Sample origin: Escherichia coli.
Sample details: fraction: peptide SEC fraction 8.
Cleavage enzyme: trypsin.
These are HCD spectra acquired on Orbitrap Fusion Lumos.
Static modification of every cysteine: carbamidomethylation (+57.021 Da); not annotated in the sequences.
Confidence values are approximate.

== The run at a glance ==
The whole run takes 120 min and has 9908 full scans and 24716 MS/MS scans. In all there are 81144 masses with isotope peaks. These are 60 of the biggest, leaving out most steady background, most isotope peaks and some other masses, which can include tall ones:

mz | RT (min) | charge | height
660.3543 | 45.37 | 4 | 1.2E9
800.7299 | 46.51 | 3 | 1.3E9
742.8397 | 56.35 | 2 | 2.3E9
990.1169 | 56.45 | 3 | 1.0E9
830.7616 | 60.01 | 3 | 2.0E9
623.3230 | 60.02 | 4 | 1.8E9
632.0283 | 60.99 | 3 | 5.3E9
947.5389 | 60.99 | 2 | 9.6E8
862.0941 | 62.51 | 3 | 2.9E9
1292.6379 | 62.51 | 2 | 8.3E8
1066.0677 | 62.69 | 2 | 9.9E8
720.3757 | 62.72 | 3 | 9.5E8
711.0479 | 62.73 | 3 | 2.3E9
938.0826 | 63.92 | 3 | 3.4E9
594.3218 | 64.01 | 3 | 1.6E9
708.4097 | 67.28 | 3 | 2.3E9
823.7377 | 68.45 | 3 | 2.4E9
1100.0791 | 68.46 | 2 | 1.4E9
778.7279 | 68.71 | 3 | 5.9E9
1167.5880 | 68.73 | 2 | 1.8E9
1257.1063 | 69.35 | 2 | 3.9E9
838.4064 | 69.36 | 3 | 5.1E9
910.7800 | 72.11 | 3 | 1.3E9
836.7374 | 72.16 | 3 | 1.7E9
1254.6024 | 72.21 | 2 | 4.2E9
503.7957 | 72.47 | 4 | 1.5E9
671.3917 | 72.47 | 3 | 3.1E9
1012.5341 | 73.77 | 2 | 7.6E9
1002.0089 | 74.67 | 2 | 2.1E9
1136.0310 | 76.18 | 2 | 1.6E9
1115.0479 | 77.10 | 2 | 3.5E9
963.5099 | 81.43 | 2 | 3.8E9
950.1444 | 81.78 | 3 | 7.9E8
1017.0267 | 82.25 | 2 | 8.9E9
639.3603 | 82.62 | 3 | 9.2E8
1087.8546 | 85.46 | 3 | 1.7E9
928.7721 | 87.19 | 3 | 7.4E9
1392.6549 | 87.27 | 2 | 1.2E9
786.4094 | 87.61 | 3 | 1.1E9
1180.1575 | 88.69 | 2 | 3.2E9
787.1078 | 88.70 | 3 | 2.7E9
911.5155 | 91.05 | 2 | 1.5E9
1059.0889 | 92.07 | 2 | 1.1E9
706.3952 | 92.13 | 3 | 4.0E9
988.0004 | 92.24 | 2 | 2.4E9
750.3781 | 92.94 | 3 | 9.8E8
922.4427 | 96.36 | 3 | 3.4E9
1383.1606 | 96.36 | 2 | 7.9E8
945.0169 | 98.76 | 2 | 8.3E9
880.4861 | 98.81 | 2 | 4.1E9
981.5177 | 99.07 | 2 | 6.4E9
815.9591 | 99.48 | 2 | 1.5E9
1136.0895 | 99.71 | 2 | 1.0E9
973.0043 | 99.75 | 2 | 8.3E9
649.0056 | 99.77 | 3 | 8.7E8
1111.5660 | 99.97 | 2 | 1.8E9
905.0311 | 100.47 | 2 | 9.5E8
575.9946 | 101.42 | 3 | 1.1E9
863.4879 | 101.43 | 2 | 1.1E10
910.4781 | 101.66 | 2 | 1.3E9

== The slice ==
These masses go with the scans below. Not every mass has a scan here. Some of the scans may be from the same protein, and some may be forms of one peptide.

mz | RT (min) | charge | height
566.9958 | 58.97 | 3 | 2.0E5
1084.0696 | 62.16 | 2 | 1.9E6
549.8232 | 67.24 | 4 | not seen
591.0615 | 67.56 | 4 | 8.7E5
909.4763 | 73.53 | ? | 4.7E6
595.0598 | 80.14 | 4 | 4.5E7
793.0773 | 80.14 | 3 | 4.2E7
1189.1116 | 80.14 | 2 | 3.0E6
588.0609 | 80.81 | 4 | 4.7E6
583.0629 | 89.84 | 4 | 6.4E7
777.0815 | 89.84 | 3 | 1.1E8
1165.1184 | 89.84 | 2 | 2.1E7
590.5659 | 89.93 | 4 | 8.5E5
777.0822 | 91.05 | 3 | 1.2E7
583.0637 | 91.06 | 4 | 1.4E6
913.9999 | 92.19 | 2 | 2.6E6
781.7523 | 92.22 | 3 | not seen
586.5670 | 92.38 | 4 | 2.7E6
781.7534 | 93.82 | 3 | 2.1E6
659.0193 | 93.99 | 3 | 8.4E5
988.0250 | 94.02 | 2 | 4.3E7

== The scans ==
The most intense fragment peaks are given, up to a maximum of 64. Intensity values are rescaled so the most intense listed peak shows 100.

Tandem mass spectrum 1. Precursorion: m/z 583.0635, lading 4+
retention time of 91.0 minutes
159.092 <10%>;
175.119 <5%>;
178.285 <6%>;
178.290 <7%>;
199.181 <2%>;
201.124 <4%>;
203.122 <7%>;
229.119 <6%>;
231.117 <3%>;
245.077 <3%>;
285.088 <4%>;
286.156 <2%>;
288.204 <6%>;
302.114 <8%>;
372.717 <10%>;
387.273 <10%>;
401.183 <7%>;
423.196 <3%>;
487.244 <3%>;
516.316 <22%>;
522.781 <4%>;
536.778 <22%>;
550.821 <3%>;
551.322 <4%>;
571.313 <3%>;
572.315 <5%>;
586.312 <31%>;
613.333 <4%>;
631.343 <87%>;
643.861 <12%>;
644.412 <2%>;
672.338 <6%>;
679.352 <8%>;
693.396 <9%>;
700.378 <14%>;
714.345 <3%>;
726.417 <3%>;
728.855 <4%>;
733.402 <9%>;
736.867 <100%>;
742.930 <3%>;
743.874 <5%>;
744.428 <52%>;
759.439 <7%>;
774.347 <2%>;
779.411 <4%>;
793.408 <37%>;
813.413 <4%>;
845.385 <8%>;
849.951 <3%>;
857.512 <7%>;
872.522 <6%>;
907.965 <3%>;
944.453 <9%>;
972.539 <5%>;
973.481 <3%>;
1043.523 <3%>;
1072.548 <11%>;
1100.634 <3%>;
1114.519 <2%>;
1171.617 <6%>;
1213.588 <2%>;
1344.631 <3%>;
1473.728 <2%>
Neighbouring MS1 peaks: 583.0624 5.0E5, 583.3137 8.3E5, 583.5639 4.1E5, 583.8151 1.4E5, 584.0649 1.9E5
Matched peaks:
| m/z | ion |
|---|---|
| 175.119 | y1 |
| 288.204 | y2 |
| 387.273 | y3 |
| 516.316 | y4 |
| 631.343 | y5 |
| 744.428 | y6 |
| 372.717 | y6++ |
| 857.512 | y7 |
| 972.539 | y8 |
| 973.481 | b8 |
| 487.244 | b8++ |
| 1072.548 | b9 |
| 536.778 | b9++ |
| 1171.617 | b10 |
| 586.312 | b10++ |
| 679.352 | b11++ |
| 736.867 | b12++ |
| 793.408 | b13++ |
| 849.951 | b14++ |
| 613.333 | y5-H2O |
| 726.417 | y6-H2O |
| 201.124 | internal-VE-CO |
| 203.122 | internal-MV-CO |
| 229.119 | internal-VE |
| 231.117 | internal-MV |
| 245.077 | internal-DE |
| 286.156 | internal-VW |
| 302.114 | internal-WD |
| 401.183 | internal-VWD |
| 159.092 | W immonium |
Leading candidate: KMVEREEAVVWDILDEVIR
Reliability: 99%
Alternatives: nothing close

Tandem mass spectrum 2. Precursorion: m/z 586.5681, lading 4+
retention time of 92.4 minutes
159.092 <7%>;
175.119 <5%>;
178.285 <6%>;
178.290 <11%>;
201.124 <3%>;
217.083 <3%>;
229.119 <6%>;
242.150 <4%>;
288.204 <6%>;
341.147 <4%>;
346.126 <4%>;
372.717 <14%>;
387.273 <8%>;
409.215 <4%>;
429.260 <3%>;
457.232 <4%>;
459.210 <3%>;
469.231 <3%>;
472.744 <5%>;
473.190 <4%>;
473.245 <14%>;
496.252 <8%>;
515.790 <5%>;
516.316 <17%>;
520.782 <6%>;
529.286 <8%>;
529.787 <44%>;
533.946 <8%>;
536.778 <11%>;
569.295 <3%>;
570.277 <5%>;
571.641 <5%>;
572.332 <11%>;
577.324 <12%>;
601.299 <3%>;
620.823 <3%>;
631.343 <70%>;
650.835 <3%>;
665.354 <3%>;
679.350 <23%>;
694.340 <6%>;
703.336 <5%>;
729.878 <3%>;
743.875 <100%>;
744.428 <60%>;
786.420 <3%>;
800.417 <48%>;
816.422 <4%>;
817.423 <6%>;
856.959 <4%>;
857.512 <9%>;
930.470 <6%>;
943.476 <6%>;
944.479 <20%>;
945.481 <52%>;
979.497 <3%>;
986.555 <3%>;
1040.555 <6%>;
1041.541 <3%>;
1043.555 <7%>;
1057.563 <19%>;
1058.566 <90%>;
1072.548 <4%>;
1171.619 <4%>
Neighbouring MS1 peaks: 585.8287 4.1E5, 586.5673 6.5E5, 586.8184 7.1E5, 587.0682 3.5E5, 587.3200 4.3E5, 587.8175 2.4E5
Matched peaks: no assignments
Leading candidate: unknown

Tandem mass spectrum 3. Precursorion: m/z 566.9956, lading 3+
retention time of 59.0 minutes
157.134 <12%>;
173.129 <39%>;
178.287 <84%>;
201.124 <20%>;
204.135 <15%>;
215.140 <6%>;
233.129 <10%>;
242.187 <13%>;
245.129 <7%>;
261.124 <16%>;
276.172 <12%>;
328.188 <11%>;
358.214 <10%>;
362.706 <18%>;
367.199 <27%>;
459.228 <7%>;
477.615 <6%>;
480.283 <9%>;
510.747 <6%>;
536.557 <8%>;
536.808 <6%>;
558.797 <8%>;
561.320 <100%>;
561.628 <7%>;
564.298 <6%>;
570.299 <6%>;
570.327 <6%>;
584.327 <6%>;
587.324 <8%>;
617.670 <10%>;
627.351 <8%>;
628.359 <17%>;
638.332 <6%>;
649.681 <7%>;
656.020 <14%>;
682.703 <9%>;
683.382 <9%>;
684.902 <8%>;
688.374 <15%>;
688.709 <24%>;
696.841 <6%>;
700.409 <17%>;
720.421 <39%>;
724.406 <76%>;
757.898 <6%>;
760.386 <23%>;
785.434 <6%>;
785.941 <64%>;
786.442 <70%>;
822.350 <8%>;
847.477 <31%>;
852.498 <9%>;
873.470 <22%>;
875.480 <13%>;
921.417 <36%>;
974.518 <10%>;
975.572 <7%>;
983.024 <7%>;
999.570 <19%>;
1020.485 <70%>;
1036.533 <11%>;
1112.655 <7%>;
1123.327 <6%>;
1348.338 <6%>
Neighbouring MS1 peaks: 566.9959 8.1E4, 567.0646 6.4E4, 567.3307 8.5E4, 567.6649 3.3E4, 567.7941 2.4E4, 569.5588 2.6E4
Matched peaks:
| m/z | ion |
|---|---|
| 204.135 | y2 |
| 367.199 | y3 |
| 480.283 | y4 |
| 627.351 | y5 |
| 724.406 | y6 |
| 362.706 | y6++ |
| 852.498 | y7 |
| 999.570 | y8 |
| 1112.655 | y9 |
| 628.359 | y10++ |
| 684.902 | y11++ |
| 720.421 | y12++ |
| 785.941 | y13++ |
| 587.324 | b5 |
| 700.409 | b6 |
| 847.477 | b7 |
| 975.572 | b8 |
| 570.299 | b5-NH3 |
| 683.382 | b6-NH3 |
| 561.320 | prec-NH3+++ |
| 245.129 | internal-PF |
| 276.172 | internal-FK |
| 328.188 | internal-ALE[Methyl] |
| 358.214 | internal-PFI |
| 459.228 | internal-MALE[Methyl] |
| 786.442 | y13++ isotope |
Leading candidate: KMALE[Methyl]LFKPFIYGK
Reliability: 90%
Alternatives: nothing close

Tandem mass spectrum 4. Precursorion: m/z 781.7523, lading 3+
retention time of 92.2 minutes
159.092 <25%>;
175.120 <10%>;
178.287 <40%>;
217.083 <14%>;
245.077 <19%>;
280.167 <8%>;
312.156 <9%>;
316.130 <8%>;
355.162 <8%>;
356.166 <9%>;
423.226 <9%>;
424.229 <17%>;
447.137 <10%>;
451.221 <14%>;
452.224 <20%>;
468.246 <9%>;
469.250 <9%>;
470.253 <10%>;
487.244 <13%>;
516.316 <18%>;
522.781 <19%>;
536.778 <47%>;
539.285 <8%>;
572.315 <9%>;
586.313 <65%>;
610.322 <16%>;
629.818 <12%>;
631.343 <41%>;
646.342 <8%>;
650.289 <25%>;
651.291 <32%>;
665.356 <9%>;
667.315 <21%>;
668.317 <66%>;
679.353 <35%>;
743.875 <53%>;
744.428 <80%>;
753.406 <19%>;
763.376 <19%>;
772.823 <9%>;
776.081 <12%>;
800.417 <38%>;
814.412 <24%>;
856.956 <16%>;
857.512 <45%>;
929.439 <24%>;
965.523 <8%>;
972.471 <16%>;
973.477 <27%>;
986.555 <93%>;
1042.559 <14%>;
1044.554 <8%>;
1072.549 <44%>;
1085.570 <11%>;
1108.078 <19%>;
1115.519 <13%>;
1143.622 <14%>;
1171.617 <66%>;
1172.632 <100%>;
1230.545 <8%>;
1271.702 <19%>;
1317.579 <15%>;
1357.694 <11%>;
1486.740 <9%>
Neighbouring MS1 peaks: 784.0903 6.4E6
Matched peaks: no assignments
Leading candidate: unidentified

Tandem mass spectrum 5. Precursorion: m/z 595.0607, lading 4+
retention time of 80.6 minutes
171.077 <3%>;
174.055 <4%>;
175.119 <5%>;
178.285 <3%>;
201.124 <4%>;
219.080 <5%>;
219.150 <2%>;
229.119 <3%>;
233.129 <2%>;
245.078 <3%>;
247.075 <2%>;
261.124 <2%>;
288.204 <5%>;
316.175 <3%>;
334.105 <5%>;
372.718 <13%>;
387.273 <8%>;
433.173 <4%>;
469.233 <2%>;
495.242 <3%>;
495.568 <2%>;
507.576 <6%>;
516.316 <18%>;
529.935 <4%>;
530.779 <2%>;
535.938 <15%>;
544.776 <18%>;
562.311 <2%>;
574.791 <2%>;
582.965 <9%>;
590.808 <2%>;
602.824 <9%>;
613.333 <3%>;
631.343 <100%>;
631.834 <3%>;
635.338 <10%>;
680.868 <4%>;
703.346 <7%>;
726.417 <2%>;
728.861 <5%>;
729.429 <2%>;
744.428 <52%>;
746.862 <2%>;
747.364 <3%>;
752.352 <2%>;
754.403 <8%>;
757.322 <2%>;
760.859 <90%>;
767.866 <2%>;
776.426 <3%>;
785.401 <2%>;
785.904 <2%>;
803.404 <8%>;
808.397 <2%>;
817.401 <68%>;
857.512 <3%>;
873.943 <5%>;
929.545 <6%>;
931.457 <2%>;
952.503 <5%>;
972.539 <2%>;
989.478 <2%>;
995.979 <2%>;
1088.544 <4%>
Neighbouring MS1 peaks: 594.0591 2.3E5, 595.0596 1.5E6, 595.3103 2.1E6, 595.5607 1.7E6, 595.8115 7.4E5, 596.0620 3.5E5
Compared with scan 1, this peptide measures about 47.99 Da heavier. The peaks in common include that scan's y2, y3, y4, y5, y6, y6++, y7 and y8. Shifted by that mass, divided by the ion's charge: scan 1's b11++ to 703.346, b12++ to 760.859, b13++ to 817.401, b14++ to 873.943.
Matched peaks:
| m/z | ion |
|---|---|
| 175.119 | y1 |
| 288.204 | y2 |
| 387.273 | y3 |
| 516.316 | y4 |
| 631.343 | y5 |
| 316.175 | y5++ |
| 744.428 | y6 |
| 372.718 | y6++ |
| 857.512 | y7 |
| 972.539 | y8 |
| 989.478 | b8 |
| 495.242 | b8++ |
| 1088.544 | b9 |
| 544.776 | b9++ |
| 703.346 | b11++ |
| 469.233 | b11+++ |
| 760.859 | b12++ |
| 507.576 | b12+++ |
| 817.401 | b13++ |
| 873.943 | b14++ |
| 582.965 | b14+++ |
| 931.457 | b15++ |
| 995.979 | b16++ |
| 613.333 | y5-H2O |
| 726.417 | y6-H2O |
| 752.352 | b12-NH3++ |
| 808.397 | b13-H2O++ |
| 590.808 | prec-NH3++++ |
| 201.124 | internal-VE-CO |
| 229.119 | internal-VE |
| 245.078 | internal-DE |
| 334.105 | internal-W[Dioxidation]D |
| 433.173 | internal-VW[Dioxidation]D |
Leading candidate: KM[Oxidation]VEREEAVVW[Dioxidation]DILDEVIR
Reliability: 90%
Alternatives: nothing close

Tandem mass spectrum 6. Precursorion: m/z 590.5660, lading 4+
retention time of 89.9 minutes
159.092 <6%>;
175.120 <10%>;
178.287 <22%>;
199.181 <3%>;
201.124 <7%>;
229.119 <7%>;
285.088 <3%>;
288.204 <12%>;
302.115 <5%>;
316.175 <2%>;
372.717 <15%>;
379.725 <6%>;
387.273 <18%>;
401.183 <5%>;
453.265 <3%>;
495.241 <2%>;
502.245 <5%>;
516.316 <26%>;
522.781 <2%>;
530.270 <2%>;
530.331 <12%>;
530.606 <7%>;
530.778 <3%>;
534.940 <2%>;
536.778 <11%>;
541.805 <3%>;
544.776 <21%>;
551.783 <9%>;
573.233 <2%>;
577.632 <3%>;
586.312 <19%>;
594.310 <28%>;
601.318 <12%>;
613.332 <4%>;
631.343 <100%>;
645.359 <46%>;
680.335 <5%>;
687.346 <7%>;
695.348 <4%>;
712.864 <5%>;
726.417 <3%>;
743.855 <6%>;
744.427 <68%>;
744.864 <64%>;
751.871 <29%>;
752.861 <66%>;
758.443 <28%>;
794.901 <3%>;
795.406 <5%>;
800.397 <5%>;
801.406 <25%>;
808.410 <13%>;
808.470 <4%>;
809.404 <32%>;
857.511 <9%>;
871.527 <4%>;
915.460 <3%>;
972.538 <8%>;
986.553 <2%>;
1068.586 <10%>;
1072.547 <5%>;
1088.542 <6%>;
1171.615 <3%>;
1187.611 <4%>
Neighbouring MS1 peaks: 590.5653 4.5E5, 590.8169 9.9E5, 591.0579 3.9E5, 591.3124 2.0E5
Compared with scan 5, the neutral mass is about 17.98 Da lighter. Shared peaks include that scan's y2, y3, y4, y5, y5++, y6, y6++ and y7. Moved by the same mass, divided by the ion's charge: scan 5's b12++ to 751.871, b13++ to 808.410.
Matched peaks:
| m/z | ion |
|---|---|
| 175.120 | y1 |
| 288.204 | y2 |
| 387.273 | y3 |
| 516.316 | y4 |
| 631.343 | y5 |
| 316.175 | y5++ |
| 744.427 | y6 |
| 372.717 | y6++ |
| 857.511 | y7 |
| 986.553 | y8 |
| 495.241 | b8++ |
| 1088.542 | b9 |
| 544.776 | b9++ |
| 1187.611 | b10 |
| 594.310 | b10++ |
| 687.346 | b11++ |
| 751.871 | b12++ |
| 808.410 | b13++ |
| 613.332 | y5-H2O |
| 726.417 | y6-H2O |
| 586.312 | prec-NH3++++ |
| 201.124 | internal-VE-CO |
| 229.119 | internal-VE |
| 159.092 | W immonium |
Leading candidate: KM[Oxidation]VEREEAVVWD[Methyl]ILDEVIR
Reliability: 70%
Alternatives: KM[Oxidation]VEREEAVVWDILDE[Methyl]VIR 15%; another sequence or form 15%

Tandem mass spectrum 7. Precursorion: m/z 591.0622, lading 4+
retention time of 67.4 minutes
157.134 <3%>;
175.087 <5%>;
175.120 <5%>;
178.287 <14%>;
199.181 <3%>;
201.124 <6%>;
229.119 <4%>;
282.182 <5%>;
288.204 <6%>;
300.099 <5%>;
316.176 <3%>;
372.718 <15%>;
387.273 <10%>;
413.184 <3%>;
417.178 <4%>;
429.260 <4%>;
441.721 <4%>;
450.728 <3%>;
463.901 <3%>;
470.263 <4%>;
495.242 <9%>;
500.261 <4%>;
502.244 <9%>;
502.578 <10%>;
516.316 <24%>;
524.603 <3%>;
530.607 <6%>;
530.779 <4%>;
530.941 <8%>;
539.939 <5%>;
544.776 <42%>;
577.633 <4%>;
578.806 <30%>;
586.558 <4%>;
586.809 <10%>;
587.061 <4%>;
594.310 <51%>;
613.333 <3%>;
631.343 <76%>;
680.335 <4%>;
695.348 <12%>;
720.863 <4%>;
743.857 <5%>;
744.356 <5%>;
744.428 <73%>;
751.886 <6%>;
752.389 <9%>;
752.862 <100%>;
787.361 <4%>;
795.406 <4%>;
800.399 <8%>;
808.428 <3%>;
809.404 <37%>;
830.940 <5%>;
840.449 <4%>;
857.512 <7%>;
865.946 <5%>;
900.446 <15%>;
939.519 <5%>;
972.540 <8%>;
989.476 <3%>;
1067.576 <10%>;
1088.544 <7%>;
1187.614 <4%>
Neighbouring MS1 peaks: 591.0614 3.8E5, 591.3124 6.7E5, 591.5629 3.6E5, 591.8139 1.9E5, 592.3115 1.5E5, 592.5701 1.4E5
Compared with scan 5, the neutral mass is about 15.99 Da lighter. The peaks in common include scan 5's y3, y4, y5, y5++, y6, y6++, y7 and y8. Moved by the same mass, divided by the ion's charge: scan 5's b11++ to 695.348, b11+++ to 463.901, b12++ to 752.862, b12+++ to 502.244, b13++ to 809.404.
Matched peaks:
| m/z | ion |
|---|---|
| 175.120 | y1 |
| 288.204 | y2 |
| 387.273 | y3 |
| 516.316 | y4 |
| 631.343 | y5 |
| 316.176 | y5++ |
| 744.428 | y6 |
| 372.718 | y6++ |
| 857.512 | y7 |
| 429.260 | y7++ |
| 972.540 | y8 |
| 989.476 | b8 |
| 495.242 | b8++ |
| 1088.544 | b9 |
| 544.776 | b9++ |
| 1187.614 | b10 |
| 594.310 | b10++ |
| 695.348 | b11++ |
| 463.901 | b11+++ |
| 752.862 | b12++ |
| 502.244 | b12+++ |
| 809.404 | b13++ |
| 539.939 | b13+++ |
| 865.946 | b14++ |
| 577.633 | b14+++ |
| 613.333 | y5-H2O |
| 578.806 | y9-H2O++ |
| 743.857 | b12-H2O++ |
| 800.399 | b13-H2O++ |
| 586.558 | prec-H2O++++ |
| 586.809 | prec-NH3++++ |
| 201.124 | internal-VE-CO |
| 229.119 | internal-VE |
| 417.178 | internal-VW[Oxidation]D |
| 502.578 | b12+++ isotope |
| 587.061 | prec-NH3++++ isotope |
| 744.356 | b12-H2O++ isotope |
Leading candidate: KM[Oxidation]VEREEAVVW[Oxidation]DILDEVIR
Reliability: 90%
Alternatives: nothing close

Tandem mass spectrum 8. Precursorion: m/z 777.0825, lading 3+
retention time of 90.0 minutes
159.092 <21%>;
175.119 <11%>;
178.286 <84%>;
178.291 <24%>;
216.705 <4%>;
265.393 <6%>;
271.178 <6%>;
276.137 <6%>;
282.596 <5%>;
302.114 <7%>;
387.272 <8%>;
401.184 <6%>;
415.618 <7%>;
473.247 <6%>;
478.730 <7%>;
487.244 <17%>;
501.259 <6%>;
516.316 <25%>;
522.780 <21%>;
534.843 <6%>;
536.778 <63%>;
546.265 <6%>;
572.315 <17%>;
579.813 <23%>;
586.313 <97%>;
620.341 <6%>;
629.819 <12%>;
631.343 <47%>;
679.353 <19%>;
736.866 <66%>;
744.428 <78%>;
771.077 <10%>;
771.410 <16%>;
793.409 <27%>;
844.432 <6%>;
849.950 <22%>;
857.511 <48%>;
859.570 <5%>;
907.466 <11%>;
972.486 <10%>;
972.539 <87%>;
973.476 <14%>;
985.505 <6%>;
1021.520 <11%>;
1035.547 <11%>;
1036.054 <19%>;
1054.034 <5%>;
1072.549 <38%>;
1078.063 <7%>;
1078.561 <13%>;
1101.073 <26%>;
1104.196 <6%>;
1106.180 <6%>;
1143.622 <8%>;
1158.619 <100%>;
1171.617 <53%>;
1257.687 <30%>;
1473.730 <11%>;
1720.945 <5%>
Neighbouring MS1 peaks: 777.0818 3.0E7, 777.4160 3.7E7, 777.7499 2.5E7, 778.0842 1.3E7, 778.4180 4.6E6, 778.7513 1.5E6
Same neutral mass as scan 1, in a different charge state. The peaks in common include scan 1's b14++, y1, y3, y4, y5, y6, y7 and y8.
Matched peaks:
| m/z | ion |
|---|---|
| 175.119 | y1 |
| 387.272 | y3 |
| 516.316 | y4 |
| 631.343 | y5 |
| 744.428 | y6 |
| 857.511 | y7 |
| 972.539 | y8 |
| 1158.619 | y9 |
| 579.813 | y9++ |
| 1257.687 | y10 |
| 1035.547 | y17++ |
| 1101.073 | y18++ |
| 973.476 | b8 |
| 487.244 | b8++ |
| 1072.549 | b9 |
| 536.778 | b9++ |
| 1171.617 | b10 |
| 586.313 | b10++ |
| 679.353 | b11++ |
| 736.866 | b12++ |
| 793.409 | b13++ |
| 849.950 | b14++ |
| 907.466 | b15++ |
| 1021.520 | b17++ |
| 1078.063 | b18++ |
| 271.178 | y2-NH3 |
| 620.341 | y10-H2O++ |
| 478.730 | b8-NH3++ |
| 1143.622 | a10 |
| 771.077 | prec-H2O+++ |
| 771.410 | prec-NH3+++ |
| 302.114 | internal-WD |
| 401.184 | internal-VWD |
| 159.092 | W immonium |
| 1036.054 | y17++ isotope |
| 1078.561 | b18++ isotope |
Leading candidate: KMVEREEAVVWDILDEVIR
Reliability: 99%
Alternatives: nothing close

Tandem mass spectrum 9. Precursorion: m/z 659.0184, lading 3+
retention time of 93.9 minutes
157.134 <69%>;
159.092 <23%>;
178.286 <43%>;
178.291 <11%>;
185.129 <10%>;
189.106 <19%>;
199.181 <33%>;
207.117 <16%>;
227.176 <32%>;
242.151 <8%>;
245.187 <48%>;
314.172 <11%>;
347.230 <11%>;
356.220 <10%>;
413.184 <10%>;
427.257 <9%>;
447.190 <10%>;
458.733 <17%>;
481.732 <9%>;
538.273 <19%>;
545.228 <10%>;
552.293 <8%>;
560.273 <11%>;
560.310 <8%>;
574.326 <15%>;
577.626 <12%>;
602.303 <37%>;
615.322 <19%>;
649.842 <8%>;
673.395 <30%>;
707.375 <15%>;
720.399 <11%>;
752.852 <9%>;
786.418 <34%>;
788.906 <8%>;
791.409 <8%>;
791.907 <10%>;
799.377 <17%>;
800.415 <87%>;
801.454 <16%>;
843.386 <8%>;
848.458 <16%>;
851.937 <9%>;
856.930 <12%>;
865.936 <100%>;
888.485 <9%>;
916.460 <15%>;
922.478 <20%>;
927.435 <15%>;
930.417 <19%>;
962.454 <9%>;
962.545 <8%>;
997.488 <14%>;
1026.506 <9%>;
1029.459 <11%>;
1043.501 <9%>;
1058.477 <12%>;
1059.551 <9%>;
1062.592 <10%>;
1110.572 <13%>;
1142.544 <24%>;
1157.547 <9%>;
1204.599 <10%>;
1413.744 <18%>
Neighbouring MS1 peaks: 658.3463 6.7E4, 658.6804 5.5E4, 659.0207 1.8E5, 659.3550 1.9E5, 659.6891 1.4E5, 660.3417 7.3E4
Matched peaks:
| m/z | ion |
|---|---|
| 245.187 | y2 |
| 227.176 | b2 |
| 356.220 | b3 |
| 427.257 | b4 |
| 574.326 | b5 |
| 673.395 | b6 |
| 801.454 | b7 |
| 888.485 | b8 |
| 1059.551 | b10 |
| 1413.744 | b13 |
| 707.375 | b13++ |
| 800.415 | b14++ |
| 865.936 | b15++ |
| 922.478 | b16++ |
| 791.409 | b14-H2O++ |
| 791.907 | b14-NH3++ |
| 856.930 | b15-H2O++ |
| 199.181 | a2 |
| 314.172 | internal-LEA |
| 413.184 | internal-PEW |
| 159.092 | W immonium |
Leading candidate: LLEAFVQSGNKPEWMIL
Reliability: 99%
Alternatives: nothing close

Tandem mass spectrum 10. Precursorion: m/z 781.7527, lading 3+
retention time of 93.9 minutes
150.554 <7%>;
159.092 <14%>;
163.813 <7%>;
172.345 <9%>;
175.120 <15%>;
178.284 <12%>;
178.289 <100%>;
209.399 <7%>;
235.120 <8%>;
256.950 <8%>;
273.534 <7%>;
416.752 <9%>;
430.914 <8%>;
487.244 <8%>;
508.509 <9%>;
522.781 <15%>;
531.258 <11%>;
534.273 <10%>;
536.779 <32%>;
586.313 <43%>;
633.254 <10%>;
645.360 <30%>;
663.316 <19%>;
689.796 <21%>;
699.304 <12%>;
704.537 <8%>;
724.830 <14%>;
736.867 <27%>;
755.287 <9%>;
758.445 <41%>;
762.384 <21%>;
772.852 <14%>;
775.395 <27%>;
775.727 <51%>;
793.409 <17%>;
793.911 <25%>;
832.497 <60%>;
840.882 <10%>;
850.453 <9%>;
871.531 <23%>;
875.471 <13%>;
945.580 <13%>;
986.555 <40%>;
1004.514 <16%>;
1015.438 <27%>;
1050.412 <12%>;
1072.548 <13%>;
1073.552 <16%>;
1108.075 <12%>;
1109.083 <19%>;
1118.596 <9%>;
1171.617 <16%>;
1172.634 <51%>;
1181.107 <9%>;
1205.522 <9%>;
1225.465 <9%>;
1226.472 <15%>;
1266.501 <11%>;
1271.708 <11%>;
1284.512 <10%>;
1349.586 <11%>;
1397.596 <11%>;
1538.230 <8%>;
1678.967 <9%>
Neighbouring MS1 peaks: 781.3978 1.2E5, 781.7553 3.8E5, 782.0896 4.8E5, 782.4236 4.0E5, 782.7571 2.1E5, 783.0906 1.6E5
Matched peaks: no assignments
Leading candidate: no confident match

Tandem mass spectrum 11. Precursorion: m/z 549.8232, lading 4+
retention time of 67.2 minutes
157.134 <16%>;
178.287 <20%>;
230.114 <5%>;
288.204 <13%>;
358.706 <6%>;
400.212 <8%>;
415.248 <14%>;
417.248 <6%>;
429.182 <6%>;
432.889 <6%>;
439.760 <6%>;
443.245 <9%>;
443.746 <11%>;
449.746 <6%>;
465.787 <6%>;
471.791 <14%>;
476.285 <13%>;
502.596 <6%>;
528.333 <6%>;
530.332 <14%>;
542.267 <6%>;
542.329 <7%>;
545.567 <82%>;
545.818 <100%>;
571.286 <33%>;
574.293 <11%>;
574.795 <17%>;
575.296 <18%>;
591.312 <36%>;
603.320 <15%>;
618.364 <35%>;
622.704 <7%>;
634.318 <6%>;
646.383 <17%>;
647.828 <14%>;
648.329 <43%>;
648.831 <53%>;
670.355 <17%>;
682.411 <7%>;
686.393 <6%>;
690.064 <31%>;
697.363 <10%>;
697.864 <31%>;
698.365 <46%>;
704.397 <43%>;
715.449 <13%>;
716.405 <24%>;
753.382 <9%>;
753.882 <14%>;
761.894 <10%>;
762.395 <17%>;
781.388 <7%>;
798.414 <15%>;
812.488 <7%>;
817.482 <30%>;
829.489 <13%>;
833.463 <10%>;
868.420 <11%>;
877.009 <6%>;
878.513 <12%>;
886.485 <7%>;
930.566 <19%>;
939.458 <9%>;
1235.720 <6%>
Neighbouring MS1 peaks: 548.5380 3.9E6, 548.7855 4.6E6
Matched peaks:
| m/z | ion |
|---|---|
| 288.204 | y2 |
| 417.248 | y3 |
| 530.332 | y4 |
| 715.449 | y6 |
| 878.513 | y7 |
| 439.760 | y7++ |
| 1235.720 | y10 |
| 618.364 | y10++ |
| 682.411 | y11++ |
| 812.488 | y13++ |
| 877.009 | y14++ |
| 622.704 | y15+++ |
| 646.383 | y16+++ |
| 690.064 | y17+++ |
| 686.393 | b6 |
| 833.463 | b7 |
| 545.567 | prec-NH3++++ |
| 545.818 | prec-NH3++++ isotope |
Leading candidate: KMALELFKPFIYGKLELR
Reliability: 99%
Alternatives: nothing close

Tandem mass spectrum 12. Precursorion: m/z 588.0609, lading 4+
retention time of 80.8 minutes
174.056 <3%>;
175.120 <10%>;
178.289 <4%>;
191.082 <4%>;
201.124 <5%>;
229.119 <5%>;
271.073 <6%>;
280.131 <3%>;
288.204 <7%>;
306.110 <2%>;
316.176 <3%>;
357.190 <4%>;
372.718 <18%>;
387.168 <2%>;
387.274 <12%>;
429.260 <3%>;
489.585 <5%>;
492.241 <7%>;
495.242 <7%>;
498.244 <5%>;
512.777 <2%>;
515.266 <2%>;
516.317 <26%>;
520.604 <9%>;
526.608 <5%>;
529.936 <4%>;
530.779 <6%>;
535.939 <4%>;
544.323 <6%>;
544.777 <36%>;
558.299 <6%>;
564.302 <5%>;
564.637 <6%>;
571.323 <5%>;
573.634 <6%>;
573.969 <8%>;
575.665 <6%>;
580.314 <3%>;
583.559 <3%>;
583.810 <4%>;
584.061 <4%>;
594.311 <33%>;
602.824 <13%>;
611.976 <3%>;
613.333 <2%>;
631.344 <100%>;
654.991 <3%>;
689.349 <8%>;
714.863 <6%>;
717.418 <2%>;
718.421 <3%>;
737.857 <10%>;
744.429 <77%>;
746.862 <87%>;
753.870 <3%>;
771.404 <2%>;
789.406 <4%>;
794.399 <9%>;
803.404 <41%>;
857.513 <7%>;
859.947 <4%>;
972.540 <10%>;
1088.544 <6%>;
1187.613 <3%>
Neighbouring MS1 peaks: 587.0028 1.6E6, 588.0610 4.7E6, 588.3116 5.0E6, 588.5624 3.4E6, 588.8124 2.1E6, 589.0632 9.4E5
Relative to scan 7, the neutral mass is about 12.01 Da lighter. Recurring here: scan 7's y4, y5, y5++, y6, y6++, y7, y7++ and y8. Moved by the same mass, divided by the ion's charge: scan 7's b11++ to 689.349, b12++ to 746.862, b12+++ to 498.244, b13++ to 803.404, b13+++ to 535.939.
Matched peaks:
| m/z | ion |
|---|---|
| 175.120 | y1 |
| 288.204 | y2 |
| 387.274 | y3 |
| 516.317 | y4 |
| 631.344 | y5 |
| 316.176 | y5++ |
| 744.429 | y6 |
| 372.718 | y6++ |
| 857.513 | y7 |
| 429.260 | y7++ |
| 972.540 | y8 |
| 495.242 | b8++ |
| 1088.544 | b9 |
| 544.777 | b9++ |
| 1187.613 | b10 |
| 594.311 | b10++ |
| 689.349 | b11++ |
| 746.862 | b12++ |
| 498.244 | b12+++ |
| 803.404 | b13++ |
| 535.939 | b13+++ |
| 859.947 | b14++ |
| 573.634 | b14+++ |
| 611.976 | b15+++ |
| 654.991 | b16+++ |
| 613.333 | y5-H2O |
| 737.857 | b12-H2O++ |
| 794.399 | b13-H2O++ |
| 583.559 | prec-H2O++++ |
| 583.810 | prec-NH3++++ |
| 201.124 | internal-VE-CO |
| 229.119 | internal-VE |
| 306.110 | internal-W[Trp->Kynurenin]D |
| 573.969 | b14+++ isotope |
| 584.061 | prec-NH3++++ isotope |
Leading candidate: KM[Oxidation]VEREEAVVW[Trp->Kynurenin]DILDEVIR
Reliability: 90%
Alternatives: nothing close

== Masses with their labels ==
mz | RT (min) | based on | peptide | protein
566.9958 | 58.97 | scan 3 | KMALE[Methyl]LFKPFIYGK | rpoC
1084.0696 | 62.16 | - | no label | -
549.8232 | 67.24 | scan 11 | KMALELFKPFIYGKLELR | rpoC
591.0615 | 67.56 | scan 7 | KM[Oxidation]VEREEAVVW[Oxidation]DILDEVIR | rpoC
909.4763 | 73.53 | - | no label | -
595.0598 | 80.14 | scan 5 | KM[Oxidation]VEREEAVVW[Dioxidation]DILDEVIR | rpoC
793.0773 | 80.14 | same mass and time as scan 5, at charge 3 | KM[Oxidation]VEREEAVVW[Dioxidation]DILDEVIR | rpoC
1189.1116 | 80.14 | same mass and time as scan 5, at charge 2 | KM[Oxidation]VEREEAVVW[Dioxidation]DILDEVIR | rpoC
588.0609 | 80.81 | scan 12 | KM[Oxidation]VEREEAVVW[Trp->Kynurenin]DILDEVIR | rpoC
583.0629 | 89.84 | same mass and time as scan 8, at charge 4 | KMVEREEAVVWDILDEVIR | rpoC
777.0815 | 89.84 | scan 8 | KMVEREEAVVWDILDEVIR | rpoC
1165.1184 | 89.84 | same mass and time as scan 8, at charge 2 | KMVEREEAVVWDILDEVIR | rpoC
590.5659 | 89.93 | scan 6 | KM[Oxidation]VEREEAVVWD[Methyl]ILDEVIR (site uncertain) | rpoC
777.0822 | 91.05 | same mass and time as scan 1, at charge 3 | KMVEREEAVVWDILDEVIR | rpoC
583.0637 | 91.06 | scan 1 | KMVEREEAVVWDILDEVIR | rpoC
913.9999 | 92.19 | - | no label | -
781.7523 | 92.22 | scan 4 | no label | -
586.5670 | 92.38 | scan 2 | no label | -
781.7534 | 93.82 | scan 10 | no label | -
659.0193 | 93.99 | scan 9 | LLEAFVQSGNKPEWMIL | rpoC
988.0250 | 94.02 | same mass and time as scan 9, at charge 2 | LLEAFVQSGNKPEWMIL | rpoC

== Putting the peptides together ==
- Scans 1, 3, 5, 6, 7, 8, 9, 11 and 12: 4 peptides of DNA-directed RNA polymerase subunit beta' (rpoC, P0A8T8). These scans cover residues 223-239, 371-388 and 399-417 of its 1407 residues.